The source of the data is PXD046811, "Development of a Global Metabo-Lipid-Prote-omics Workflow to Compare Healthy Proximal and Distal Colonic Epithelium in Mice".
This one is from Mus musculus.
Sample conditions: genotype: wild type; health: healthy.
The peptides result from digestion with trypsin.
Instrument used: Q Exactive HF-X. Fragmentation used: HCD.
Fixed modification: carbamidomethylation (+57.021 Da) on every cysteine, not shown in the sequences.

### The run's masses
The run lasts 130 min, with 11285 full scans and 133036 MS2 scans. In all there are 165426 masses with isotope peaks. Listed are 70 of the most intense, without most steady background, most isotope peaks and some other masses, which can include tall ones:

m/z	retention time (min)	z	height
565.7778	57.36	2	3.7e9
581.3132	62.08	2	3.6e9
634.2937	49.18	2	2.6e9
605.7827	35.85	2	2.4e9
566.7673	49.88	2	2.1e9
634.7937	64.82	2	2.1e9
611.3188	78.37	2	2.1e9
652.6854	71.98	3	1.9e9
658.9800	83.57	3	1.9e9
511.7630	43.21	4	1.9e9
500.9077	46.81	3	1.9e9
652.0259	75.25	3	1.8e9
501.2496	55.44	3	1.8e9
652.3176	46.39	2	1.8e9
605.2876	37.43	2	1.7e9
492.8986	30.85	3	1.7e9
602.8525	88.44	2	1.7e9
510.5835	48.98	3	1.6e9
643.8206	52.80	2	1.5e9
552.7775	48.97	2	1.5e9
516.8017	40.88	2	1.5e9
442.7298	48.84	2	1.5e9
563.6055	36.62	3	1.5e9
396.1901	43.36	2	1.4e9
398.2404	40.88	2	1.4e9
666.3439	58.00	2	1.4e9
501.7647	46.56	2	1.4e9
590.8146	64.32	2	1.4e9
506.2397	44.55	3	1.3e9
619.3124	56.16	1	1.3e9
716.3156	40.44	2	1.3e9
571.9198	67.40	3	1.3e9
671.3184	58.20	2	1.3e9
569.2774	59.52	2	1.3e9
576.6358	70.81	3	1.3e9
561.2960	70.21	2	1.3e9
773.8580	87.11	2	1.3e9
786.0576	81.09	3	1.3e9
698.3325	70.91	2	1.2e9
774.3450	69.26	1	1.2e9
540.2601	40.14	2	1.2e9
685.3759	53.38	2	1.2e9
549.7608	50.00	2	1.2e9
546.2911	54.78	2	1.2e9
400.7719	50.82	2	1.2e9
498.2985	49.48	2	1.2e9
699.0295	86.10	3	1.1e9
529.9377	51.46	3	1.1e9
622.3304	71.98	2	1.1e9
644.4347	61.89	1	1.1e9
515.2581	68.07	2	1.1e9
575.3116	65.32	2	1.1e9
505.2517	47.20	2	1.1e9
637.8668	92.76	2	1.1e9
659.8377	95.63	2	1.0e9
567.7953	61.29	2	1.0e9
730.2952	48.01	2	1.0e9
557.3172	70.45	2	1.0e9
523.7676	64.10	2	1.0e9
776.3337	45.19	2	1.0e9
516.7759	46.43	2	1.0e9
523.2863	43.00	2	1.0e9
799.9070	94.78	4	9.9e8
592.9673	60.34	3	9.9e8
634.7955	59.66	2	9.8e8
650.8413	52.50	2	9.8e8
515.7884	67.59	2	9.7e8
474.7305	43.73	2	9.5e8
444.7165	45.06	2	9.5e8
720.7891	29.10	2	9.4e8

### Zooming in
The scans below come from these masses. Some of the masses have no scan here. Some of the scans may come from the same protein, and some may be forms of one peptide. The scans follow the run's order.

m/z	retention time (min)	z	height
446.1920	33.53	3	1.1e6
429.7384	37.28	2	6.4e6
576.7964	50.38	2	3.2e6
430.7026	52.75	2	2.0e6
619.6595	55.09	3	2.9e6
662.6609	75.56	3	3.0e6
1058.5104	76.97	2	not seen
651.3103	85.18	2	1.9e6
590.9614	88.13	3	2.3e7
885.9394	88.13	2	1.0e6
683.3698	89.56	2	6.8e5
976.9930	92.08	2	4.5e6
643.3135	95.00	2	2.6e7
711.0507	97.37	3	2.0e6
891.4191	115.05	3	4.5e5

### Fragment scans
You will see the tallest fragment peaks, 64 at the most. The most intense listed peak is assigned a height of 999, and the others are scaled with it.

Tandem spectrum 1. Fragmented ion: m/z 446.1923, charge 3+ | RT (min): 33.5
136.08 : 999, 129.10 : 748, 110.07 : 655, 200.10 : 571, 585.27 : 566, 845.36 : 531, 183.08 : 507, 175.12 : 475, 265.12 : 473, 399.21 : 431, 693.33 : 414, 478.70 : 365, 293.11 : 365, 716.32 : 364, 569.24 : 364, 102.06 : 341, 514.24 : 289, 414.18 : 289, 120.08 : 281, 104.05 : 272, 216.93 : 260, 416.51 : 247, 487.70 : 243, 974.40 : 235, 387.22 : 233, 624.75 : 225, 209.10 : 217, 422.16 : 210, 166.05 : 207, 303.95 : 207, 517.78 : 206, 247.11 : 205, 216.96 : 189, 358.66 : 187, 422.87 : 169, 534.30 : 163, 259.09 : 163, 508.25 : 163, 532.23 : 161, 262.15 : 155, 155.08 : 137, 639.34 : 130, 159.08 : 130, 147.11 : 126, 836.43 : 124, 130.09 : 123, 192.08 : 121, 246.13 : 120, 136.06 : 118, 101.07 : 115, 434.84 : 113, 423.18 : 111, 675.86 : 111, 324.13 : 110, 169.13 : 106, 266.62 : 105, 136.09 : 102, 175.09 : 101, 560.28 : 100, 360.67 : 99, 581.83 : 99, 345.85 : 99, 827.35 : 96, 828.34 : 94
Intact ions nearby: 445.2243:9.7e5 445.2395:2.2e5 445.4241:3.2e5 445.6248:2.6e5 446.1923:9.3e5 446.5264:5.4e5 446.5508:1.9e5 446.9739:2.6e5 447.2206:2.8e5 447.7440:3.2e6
Peak labels: 136.08 [immonium Y]; 110.07 [immonium H]; 200.10 [b2]; 585.27 [y5]; 845.36 [y7]; 183.08 [b2-NH3]; 175.12 [y1]; 265.12 [int YE-CO]; 399.21 [y3]; 478.70 [y8-H2O++]; 293.11 [int YE]; 716.32 [y6]; 569.24 [y9++]; 102.06 [immonium E]; 514.24 [y4]; 414.18 [y7-H2O++]; 104.05 [immonium M]; 487.70 [y8++]; 974.40 [y8]; 624.75 [y10-NH3++]; 422.16 [int YEE]; 358.66 [y6++]; 259.09 [int EE]; 262.15 [y2]; 101.07 [immonium Q]; 423.18 [y7++]; 324.13 [int AN(+0.98)H]; 827.35 [y7-H2O]; 828.34 [y7-NH3]
Proposed peptide: AQYEEMAN(+0.98)HSR [99%]
From: Keratin, type II cytoskeletal 7 (Krt7, Q9DCV7) (or a close relative)

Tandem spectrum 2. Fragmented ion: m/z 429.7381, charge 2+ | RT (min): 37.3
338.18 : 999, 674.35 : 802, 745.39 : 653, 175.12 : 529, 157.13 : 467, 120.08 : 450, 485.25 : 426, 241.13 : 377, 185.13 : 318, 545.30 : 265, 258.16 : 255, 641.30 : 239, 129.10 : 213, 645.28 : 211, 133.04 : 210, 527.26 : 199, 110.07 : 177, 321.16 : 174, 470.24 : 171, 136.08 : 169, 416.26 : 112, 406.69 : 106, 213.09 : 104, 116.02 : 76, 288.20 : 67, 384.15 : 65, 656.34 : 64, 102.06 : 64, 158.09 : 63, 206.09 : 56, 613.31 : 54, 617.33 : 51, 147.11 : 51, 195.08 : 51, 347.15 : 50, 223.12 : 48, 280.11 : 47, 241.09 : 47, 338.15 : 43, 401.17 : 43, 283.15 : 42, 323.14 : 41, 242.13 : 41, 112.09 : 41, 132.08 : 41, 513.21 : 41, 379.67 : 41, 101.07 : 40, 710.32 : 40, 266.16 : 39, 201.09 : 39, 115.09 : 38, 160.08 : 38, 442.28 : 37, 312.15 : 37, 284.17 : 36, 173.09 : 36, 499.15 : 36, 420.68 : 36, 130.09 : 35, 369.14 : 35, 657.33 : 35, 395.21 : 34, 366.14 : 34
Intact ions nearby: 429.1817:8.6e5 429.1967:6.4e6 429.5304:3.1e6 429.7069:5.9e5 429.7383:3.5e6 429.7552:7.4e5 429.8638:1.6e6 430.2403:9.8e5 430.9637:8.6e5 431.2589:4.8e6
Peak labels: 674.35 [y5]; 745.39 [y6]; 175.12 [y1]; 157.13 [a2]; 185.13 [b2]; 545.30 [y4]; 416.26 [y3]; 288.20 [y2]; 656.34 [y5-H2O]; 102.06 [immonium E]; 158.09 [y1-NH3]; 112.09 [immonium R-NH3]; 101.07 [immonium Q]
Proposed peptide: LAEEQLR [95%]
From: Pre-mRNA-splicing factor ATP-dependent RNA helicase PRP16 (Dhx38, Q80X98)
Looks chimeric with: TRPDGNCFYR [z=3] - 258.16 [b2]; 338.18 [y2]; 470.24 [b4]; 485.25 [y3]; 527.26 [b5]; 641.30 [b6]; 645.28 [y4]

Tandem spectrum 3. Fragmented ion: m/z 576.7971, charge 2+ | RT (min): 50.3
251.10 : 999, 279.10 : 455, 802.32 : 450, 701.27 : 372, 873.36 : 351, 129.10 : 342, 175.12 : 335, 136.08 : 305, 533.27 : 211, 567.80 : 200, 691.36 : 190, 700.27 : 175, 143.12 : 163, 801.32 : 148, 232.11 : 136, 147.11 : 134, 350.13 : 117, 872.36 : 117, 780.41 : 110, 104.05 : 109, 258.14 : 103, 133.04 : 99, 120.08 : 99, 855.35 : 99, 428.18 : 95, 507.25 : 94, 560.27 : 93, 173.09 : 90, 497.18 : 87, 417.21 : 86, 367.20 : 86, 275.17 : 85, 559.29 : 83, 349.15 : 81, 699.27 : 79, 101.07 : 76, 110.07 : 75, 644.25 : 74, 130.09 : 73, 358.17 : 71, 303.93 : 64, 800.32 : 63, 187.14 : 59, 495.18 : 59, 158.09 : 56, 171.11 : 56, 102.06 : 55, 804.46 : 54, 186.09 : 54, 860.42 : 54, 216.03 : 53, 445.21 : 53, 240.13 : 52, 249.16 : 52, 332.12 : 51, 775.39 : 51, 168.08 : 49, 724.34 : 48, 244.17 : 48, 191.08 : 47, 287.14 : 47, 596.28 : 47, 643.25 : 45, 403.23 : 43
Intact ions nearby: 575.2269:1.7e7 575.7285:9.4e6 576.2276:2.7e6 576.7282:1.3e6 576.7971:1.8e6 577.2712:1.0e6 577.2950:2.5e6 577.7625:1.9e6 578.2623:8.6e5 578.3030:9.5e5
Peak labels: 129.10 [y1-H2O]; 136.08 [immonium Y]; 567.80 [prec-H2O++]; 691.36 [y6]; 147.11 [y1]; 258.14 [y2-NH3]; 560.27 [y5-H2O]; 275.17 [y2]; 349.15 [b3]; 101.07 [a1]; 130.09 [y1-NH3]; 158.09 [a2]; 186.09 [b2]; 860.42 [b8-H2O]; 445.21 [b4-NH3]; 332.12 [b3-NH3]; 168.08 [b2-H2O]
Proposed peptide: QGYILSTDQK [99%]
From: Matrilin-2 (Matn2, O08746)
Looks chimeric with: DYATGFCCR [z=2] - 175.12 [y1]; 279.10 [b2]; 350.13 [b3]; 495.18 [y3]; 699.27 [y5]; 800.32 [y6]

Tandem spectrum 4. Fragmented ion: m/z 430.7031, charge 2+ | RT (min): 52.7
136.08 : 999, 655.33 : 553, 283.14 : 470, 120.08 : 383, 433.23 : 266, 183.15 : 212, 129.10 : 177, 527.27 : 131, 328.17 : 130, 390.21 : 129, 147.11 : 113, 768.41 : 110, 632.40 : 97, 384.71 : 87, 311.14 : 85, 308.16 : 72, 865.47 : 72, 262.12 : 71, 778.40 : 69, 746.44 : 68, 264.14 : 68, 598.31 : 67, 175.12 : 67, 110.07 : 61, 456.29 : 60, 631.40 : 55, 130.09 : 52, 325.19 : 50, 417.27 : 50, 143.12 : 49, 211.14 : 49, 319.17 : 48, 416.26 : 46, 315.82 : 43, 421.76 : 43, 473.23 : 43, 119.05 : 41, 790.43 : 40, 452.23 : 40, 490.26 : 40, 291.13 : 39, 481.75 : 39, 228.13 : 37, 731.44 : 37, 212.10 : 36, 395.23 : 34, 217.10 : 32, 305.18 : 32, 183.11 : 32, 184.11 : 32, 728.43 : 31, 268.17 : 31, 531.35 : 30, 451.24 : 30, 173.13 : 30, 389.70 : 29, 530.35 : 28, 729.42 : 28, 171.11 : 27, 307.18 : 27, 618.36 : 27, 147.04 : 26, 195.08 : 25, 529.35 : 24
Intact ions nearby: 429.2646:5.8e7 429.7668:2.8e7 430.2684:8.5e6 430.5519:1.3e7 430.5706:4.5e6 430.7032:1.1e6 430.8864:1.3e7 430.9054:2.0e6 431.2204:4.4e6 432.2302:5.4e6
Peak labels: 136.08 [immonium Y]; 120.08 [immonium F]; 129.10 [y1-H2O]; 147.11 [y1]; 130.09 [y1-NH3]; 395.23 [y3]
Proposed peptide: GNYMTFK [65%]
From: ATP-binding cassette sub-family F member 1 (Abcf1, Q6P542), if the peptide is right
Looks chimeric with: YFNPIGAHASGR [z=3] - 175.12 [y1]; 311.14 [b2]; 319.17 [y3]; 390.21 [y4]; 527.27 [y5]; 598.31 [y6]; 655.33 [y7]; 768.41 [y8]; 865.47 [y9]

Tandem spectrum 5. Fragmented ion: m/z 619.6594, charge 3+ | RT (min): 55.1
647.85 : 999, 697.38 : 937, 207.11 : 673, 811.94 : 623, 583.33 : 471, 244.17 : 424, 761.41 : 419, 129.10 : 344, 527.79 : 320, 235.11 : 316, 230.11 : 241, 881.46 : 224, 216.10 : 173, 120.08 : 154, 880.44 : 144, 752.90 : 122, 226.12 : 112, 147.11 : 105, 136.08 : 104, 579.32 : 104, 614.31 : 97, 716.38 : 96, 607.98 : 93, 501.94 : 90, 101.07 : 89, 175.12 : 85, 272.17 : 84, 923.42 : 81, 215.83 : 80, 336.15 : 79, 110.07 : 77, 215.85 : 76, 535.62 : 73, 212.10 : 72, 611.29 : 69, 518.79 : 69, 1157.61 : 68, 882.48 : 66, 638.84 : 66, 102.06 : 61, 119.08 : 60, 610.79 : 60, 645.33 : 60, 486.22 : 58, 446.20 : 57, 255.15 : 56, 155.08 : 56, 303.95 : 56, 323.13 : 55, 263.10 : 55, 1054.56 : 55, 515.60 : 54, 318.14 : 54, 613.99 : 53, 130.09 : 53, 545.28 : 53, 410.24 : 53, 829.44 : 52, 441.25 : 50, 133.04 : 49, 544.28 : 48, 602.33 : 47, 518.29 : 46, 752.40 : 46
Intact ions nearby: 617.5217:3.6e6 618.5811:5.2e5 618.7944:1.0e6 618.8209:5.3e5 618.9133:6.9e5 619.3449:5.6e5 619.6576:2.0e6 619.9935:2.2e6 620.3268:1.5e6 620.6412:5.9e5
Peak labels: 647.85 [y12++]; 697.38 [y13++]; 207.11 [a2]; 811.94 [y15++]; 583.33 [y11++]; 761.41 [y14++]; 235.11 [b2]; 230.11 [int TQ]; 120.08 [immonium F]; 752.90 [y14-NH3++]; 101.07 [immonium Q]; 175.12 [y1]; 272.17 [y2]; 336.15 [b3]; 212.10 [int TQ-H2O]; 638.84 [y12-H2O++]; 102.06 [immonium E]; 446.20 [b4-H2O]; 255.15 [y2-NH3]; 318.14 [b3-H2O]; 613.99 [prec-NH3+++]; 545.28 [b5-H2O]; 441.25 [y8++]
Proposed peptide: SFTQVEGARPPSTQVPR [99%]
From: Matrilin-2 (Matn2, O08746)

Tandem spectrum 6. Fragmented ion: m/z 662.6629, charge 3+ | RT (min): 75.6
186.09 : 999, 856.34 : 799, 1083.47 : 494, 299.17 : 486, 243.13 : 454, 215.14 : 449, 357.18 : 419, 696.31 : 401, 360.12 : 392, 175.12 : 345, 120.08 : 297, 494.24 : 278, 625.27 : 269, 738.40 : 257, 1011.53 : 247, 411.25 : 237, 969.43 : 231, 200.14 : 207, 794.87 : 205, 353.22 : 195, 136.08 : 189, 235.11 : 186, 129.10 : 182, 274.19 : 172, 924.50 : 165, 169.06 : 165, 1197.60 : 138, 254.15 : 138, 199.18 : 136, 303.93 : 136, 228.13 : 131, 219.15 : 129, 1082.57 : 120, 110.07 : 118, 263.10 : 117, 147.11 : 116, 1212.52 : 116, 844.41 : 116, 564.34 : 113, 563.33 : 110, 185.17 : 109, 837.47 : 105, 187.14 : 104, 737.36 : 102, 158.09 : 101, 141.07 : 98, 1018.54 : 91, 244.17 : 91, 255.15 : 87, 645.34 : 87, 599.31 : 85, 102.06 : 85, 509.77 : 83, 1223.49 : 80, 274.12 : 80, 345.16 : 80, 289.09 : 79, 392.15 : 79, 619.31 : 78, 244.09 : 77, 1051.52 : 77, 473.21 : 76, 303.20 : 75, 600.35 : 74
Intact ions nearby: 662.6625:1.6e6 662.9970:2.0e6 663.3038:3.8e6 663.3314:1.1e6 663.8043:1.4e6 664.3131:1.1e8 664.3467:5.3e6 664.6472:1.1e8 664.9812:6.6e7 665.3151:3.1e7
Peak labels: 186.09 [b2]; 299.17 [b3]; 175.12 [y1]; 120.08 [immonium F]; 738.40 [y6]; 1011.53 [y9]; 411.25 [y3]; 794.87 [y14++]; 274.19 [y2]; 924.50 [y8]; 169.06 [b2-NH3]; 1197.60 [y11]; 1082.57 [y10]; 110.07 [immonium H]; 844.41 [y15++]; 837.47 [y7]; 737.36 [y13++]; 158.09 [a2]; 102.06 [immonium E]; 392.15 [int DFE]
Proposed peptide: ANLVDFEDASSVNNVHVR [99%]
From: CD109 antigen (Cd109, Q8R422)

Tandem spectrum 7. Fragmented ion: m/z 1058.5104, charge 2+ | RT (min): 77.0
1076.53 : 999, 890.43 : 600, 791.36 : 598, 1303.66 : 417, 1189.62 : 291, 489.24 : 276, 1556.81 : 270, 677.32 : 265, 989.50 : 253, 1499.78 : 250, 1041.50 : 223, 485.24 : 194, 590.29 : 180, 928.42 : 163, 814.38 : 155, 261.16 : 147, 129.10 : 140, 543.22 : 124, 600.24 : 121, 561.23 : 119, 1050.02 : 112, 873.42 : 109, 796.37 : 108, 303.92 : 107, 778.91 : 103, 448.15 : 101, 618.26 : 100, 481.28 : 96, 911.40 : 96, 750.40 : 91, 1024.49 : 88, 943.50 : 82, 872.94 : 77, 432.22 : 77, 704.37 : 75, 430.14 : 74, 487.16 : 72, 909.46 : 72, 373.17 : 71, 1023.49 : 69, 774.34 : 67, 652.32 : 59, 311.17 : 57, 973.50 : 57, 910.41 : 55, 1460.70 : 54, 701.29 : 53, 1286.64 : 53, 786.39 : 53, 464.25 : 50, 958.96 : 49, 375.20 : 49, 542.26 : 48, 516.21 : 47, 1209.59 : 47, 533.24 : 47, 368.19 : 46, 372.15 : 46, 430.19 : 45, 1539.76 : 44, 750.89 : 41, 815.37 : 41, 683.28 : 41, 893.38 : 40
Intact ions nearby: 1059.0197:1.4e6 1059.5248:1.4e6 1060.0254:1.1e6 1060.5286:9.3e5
Peak labels: none
Proposed peptide: none found

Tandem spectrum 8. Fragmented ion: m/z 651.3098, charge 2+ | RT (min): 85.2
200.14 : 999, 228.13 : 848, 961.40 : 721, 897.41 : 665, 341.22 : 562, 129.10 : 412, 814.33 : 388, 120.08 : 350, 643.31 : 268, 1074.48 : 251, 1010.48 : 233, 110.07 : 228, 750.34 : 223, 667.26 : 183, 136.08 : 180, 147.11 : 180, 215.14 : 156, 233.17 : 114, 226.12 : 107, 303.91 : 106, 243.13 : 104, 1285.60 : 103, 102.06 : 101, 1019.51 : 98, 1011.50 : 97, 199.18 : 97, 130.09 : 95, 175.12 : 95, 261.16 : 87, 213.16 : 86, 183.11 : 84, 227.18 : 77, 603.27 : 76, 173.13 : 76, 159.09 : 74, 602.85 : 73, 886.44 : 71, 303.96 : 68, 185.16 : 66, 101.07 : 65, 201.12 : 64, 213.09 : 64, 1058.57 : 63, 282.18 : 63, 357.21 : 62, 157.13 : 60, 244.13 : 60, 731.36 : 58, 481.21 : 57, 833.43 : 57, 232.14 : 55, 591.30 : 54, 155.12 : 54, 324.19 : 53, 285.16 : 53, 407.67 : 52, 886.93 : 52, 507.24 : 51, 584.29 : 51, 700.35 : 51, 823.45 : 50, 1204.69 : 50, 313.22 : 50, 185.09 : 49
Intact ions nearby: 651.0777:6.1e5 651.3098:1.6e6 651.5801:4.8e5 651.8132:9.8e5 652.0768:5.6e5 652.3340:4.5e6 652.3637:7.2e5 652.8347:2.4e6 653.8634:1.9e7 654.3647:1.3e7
Peak labels: 200.14 [a2]; 228.13 [b2]; 961.40 [y7]; 897.41 [y7-CH4SO]; 341.22 [b3]; 814.33 [y6]; 120.08 [immonium F]; 1074.48 [y8]; 1010.48 [y8-CH4SO]; 750.34 [y6-CH4SO]; 667.26 [y5]; 233.17 [int IF-CO]; 199.18 [int LI-CO]; 175.12 [y1]; 261.16 [int IF]; 227.18 [int LI]; 603.27 [y5-CH4SO]; 101.07 [immonium Q]; 481.21 [y7++]; 232.14 [y2]; 324.19 [b3-NH3]; 407.67 [y6++]; 507.24 [y4]; 313.22 [a3]
Proposed peptide: NLIFFCQM(+15.99)GR [99%]
From: Thiosulfate sulfurtransferase (rhodanese)-like domain containing 1 (Tstd1, E9PY03)

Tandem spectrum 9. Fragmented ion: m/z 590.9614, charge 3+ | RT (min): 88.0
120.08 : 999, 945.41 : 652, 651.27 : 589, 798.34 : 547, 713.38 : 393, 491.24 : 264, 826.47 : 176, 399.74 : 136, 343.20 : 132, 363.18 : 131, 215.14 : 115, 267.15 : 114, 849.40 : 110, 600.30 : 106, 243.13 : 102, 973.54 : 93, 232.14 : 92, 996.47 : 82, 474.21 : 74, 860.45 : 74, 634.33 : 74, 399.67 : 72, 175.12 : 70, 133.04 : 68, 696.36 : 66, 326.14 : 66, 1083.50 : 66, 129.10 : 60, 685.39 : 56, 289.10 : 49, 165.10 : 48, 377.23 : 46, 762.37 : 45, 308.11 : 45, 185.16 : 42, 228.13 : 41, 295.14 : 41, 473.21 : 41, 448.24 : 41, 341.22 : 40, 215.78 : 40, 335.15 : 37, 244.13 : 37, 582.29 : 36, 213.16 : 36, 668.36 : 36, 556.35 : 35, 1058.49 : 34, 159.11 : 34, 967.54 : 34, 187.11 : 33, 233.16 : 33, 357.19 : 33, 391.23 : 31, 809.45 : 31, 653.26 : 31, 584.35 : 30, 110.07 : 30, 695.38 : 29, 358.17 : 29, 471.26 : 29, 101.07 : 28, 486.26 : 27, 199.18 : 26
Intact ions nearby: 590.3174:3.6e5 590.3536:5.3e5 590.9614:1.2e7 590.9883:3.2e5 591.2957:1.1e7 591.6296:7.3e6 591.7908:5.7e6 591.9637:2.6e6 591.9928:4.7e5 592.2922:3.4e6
Peak labels: 120.08 [immonium F]; 945.41 [y7]; 651.27 [y5]; 798.34 [y6]; 713.38 [b6]; 491.24 [y4]; 826.47 [b7]; 363.18 [y3]; 215.14 [a2]; 267.15 [int FF-CO]; 600.30 [b5]; 243.13 [b2]; 973.54 [b8]; 232.14 [y2]; 474.21 [y4-NH3]; 399.67 [y6++]; 175.12 [y1]; 133.04 [immonium C(cam)]; 696.36 [b6-NH3]; 326.14 [y5++]; 685.39 [a6]; 289.10 [int CQ]; 308.11 [int FC]; 228.13 [int NL]; 295.14 [int FF]; 473.21 [y7++]; 341.22 [int NLI]; 244.13 [int DK]; 582.29 [b5-H2O]; 1058.49 [y8]; 357.19 [b6++]; 471.26 [int DKNL]; 101.07 [immonium Q]; 486.26 [b4]
Proposed peptide: LEDKNLIFFCQMGR [99%]
From: Thiosulfate sulfurtransferase (rhodanese)-like domain containing 1 (Tstd1, E9PY03)
Looks chimeric with: VSFSQWLCR [z=2] - 187.11 [b2]; 335.15 [y2]; 448.24 [y3]; 762.37 [y5]; 849.40 [y6]; 996.47 [y7]; 1083.50 [y8]

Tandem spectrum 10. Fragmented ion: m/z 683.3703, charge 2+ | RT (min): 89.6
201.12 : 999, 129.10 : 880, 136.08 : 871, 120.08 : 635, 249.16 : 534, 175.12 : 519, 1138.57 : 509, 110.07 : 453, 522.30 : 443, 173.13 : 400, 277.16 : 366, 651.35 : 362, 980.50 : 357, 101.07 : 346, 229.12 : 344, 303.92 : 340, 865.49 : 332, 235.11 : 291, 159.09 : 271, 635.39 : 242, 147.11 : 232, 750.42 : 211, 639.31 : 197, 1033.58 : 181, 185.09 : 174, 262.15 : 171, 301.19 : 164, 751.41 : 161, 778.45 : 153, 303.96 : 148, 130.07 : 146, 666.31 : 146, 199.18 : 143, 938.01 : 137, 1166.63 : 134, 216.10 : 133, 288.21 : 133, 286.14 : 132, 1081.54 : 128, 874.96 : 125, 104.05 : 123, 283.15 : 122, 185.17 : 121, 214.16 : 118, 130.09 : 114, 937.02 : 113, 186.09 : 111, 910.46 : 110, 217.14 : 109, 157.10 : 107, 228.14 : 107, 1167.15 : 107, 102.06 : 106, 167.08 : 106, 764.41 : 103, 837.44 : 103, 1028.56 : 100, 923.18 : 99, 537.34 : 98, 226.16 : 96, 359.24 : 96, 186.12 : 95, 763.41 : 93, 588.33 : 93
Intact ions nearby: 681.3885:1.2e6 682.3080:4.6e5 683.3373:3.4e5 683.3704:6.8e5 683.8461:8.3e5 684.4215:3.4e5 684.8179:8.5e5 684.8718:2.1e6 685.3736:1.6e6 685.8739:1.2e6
Peak labels: none
Proposed peptide: unknown

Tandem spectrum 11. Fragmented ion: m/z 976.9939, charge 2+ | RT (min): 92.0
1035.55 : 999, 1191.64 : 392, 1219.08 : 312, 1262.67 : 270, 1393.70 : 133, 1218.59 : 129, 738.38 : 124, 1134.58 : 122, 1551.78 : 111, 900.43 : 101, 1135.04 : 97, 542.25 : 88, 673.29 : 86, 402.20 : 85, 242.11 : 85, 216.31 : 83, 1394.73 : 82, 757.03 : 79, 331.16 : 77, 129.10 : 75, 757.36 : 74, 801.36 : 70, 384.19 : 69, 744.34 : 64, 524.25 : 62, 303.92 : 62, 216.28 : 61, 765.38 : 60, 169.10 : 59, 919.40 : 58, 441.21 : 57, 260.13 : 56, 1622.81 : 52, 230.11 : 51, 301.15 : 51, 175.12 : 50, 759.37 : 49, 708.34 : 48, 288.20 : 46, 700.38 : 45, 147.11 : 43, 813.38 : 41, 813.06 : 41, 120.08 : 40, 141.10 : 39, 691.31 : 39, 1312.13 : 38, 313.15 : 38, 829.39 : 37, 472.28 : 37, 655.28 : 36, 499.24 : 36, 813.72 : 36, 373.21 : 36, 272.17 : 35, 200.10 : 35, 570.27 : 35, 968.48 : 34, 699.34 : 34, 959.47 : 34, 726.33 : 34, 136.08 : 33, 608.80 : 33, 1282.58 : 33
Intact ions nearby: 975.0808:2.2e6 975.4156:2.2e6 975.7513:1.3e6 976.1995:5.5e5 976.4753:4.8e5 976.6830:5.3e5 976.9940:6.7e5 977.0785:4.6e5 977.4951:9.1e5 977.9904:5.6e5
Peak labels: 1035.55 [y9]; 1191.64 [y11]; 1262.67 [y12]; 1393.70 [y13]; 738.38 [y6]; 1551.78 [y15]; 900.43 [b11-H2O]; 542.25 [b7-H2O]; 673.29 [b8-H2O]; 402.20 [b5]; 242.11 [b3-H2O]; 331.16 [b4]; 801.36 [b10-H2O]; 384.19 [b5-H2O]; 744.34 [b9-H2O]; 441.21 [b6-H2O]; 260.13 [b3]; 1622.81 [y16]; 230.11 [int SAA]; 301.15 [int SAAA]; 175.12 [y1]; 288.20 [y2]; 120.08 [immonium F]; 691.31 [b8]; 313.15 [b4-H2O]; 200.10 [int AAG]; 968.48 [prec-NH3++]
Proposed peptide: TSAAAGTMAGVPTVSFSELR [99%]
From: Thiosulfate sulfurtransferase (rhodanese)-like domain containing 1 (Tstd1, E9PY03)

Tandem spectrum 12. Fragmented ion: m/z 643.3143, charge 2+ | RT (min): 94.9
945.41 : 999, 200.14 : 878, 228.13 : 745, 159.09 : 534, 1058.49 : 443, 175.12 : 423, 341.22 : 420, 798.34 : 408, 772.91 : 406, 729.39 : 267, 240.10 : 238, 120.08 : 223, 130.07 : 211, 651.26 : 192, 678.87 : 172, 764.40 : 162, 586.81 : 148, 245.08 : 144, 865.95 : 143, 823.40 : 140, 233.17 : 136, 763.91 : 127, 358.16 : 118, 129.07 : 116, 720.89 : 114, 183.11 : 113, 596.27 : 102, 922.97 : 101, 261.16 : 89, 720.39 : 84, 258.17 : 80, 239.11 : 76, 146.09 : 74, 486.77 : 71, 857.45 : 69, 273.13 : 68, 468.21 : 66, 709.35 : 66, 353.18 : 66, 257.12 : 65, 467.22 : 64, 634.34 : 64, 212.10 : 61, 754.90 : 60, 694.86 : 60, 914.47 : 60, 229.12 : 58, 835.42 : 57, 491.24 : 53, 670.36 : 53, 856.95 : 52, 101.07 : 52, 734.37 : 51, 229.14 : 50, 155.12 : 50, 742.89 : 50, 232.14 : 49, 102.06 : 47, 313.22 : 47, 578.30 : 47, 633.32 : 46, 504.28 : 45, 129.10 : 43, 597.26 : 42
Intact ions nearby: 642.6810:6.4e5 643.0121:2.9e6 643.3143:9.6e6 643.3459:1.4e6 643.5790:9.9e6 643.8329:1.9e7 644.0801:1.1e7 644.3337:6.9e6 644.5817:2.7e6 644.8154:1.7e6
Against scan 8, this peptide measures about 15.99 Da lighter. Shared peaks include that scan's b2, b3, y1 and y2. Shifted by that mass: scan 8's y4 to 491.24, y5 to 651.26, y6 to 798.34, y7 to 945.41, y8 to 1058.49.
Peak labels: 945.41 [y7]; 200.14 [a2]; 228.13 [b2]; 1058.49 [y8]; 175.12 [y1]; 341.22 [b3]; 798.34 [y6]; 120.08 [immonium F]; 651.26 [y5]; 233.17 [int IF-CO]; 261.16 [int IF]; 491.24 [y4]; 101.07 [immonium Q]; 232.14 [y2]; 313.22 [a3]
Proposed peptide: NLIFFCQMGR [99%]
From: Thiosulfate sulfurtransferase (rhodanese)-like domain containing 1 (Tstd1, E9PY03)

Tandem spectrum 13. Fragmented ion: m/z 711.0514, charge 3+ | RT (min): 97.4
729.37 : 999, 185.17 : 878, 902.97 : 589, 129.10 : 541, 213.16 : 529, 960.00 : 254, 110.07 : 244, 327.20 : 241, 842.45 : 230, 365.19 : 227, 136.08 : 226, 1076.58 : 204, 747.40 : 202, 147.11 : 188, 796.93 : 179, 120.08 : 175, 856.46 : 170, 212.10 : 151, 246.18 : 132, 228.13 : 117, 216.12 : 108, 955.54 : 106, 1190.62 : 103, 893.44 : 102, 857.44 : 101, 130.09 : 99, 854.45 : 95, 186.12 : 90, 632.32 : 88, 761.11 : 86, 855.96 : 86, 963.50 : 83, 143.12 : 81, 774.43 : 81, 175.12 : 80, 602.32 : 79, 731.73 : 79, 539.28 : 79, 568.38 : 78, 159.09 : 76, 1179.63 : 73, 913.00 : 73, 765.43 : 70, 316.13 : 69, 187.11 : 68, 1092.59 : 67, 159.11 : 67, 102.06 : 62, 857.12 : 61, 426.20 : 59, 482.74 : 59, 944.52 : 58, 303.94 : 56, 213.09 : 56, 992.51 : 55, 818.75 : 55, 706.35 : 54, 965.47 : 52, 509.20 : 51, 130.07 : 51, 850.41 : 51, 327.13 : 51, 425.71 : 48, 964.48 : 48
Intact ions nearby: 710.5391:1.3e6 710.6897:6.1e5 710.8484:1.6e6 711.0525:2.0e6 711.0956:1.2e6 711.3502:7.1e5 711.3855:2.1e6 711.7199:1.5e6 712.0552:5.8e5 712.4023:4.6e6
Peak labels: 729.37 [y7]; 185.17 [a2]; 902.97 [y18++]; 213.16 [b2]; 960.00 [y19++]; 110.07 [immonium H]; 327.20 [b3]; 842.45 [y8]; 365.19 [y7++]; 747.40 [y15++]; 796.93 [y16++]; 212.10 [int NP]; 228.13 [int IN]; 955.54 [y9]; 854.45 [y17++]; 632.32 [y6]; 175.12 [y1]; 539.28 [b5]; 1179.63 [y11]; 1092.59 [y10]; 426.20 [int NPDV]; 213.09 [int PD]; 327.13 [int NPD]
Proposed peptide: VINPDVGSGLSHLLPPAMSAR [99%]
From: Coiled-coil domain-containing protein 22 (Ccdc22, Q9JIG7)

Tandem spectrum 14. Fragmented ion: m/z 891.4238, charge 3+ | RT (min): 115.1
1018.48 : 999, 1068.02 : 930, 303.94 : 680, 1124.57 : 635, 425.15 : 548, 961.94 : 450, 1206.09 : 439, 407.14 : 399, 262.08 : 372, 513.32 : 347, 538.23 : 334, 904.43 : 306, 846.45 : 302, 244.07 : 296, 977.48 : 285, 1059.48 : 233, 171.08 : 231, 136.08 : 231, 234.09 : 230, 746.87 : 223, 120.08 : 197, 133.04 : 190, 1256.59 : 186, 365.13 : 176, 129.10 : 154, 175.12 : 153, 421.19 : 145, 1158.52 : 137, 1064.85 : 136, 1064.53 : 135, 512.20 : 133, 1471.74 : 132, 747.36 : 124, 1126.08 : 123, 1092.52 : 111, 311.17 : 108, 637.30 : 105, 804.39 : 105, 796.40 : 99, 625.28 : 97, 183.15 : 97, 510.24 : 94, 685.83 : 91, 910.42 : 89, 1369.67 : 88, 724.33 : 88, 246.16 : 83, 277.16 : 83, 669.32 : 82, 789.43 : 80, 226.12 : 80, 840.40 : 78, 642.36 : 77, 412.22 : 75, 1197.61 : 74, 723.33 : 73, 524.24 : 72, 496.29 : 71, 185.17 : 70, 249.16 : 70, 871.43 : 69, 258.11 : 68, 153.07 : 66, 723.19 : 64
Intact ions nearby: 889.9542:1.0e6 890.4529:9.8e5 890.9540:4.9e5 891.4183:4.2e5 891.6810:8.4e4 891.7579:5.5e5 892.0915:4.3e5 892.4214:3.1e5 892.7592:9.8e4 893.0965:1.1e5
Peak labels: 1018.48 [y17++]; 1068.02 [y18++]; 1124.57 [y19++]; 425.15 [b3]; 961.94 [y16++]; 1206.09 [y20++]; 407.14 [b3-H2O]; 262.08 [b2]; 513.32 [y4]; 538.23 [b4]; 904.43 [y15++]; 846.45 [y7]; 244.07 [b2-H2O]; 977.48 [y8]; 136.08 [immonium Y]; 234.09 [a2]; 746.87 [y12++]; 120.08 [immonium F]; 133.04 [a1]; 175.12 [y1]; 1092.52 [y9]; 637.30 [b5]; 804.39 [y13++]; 510.24 [a4]; 277.16 [int YL]; 789.43 [y6]; 226.12 [int PQ]; 642.36 [y5]; 496.29 [y4-NH3]; 249.16 [int YL-CO]
Proposed peptide: CTYLVLDEADRMLDMGFEPQIR [99%]
From: Probable ATP-dependent RNA helicase DDX17 (Ddx17, Q501J6)

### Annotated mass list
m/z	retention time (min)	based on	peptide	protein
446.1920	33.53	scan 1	AQYEEMAN(+0.98)HSR	Krt7 (or a close relative)
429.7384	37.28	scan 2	LAEEQLR	Dhx38
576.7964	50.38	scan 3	QGYILSTDQK	Matn2
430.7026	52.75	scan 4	GNYMTFK (uncertain)	Abcf1, if the peptide is right
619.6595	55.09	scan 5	SFTQVEGARPPSTQVPR	Matn2
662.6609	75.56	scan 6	ANLVDFEDASSVNNVHVR	Cd109
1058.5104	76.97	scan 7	unassigned	-
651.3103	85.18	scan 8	NLIFFCQM(+15.99)GR	Tstd1
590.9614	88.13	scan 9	LEDKNLIFFCQMGR	Tstd1
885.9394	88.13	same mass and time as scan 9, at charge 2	LEDKNLIFFCQMGR	Tstd1
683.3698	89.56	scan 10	unassigned	-
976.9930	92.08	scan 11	TSAAAGTMAGVPTVSFSELR	Tstd1
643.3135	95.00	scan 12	NLIFFCQMGR	Tstd1
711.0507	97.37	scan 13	VINPDVGSGLSHLLPPAMSAR	Ccdc22
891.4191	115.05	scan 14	CTYLVLDEADRMLDMGFEPQIR	Ddx17

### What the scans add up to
- Scans 3 and 5: 2 peptides of Matrilin-2 (Matn2, O08746). These scans cover residues 266-275 and 745-761 of its 956 residues.
- Scans 8, 9, 11 and 12: 3 peptides of Thiosulfate sulfurtransferase (rhodanese)-like domain containing 1 (Tstd1, E9PY03). These scans cover residues 12-31 and 88-101 of its 133 residues.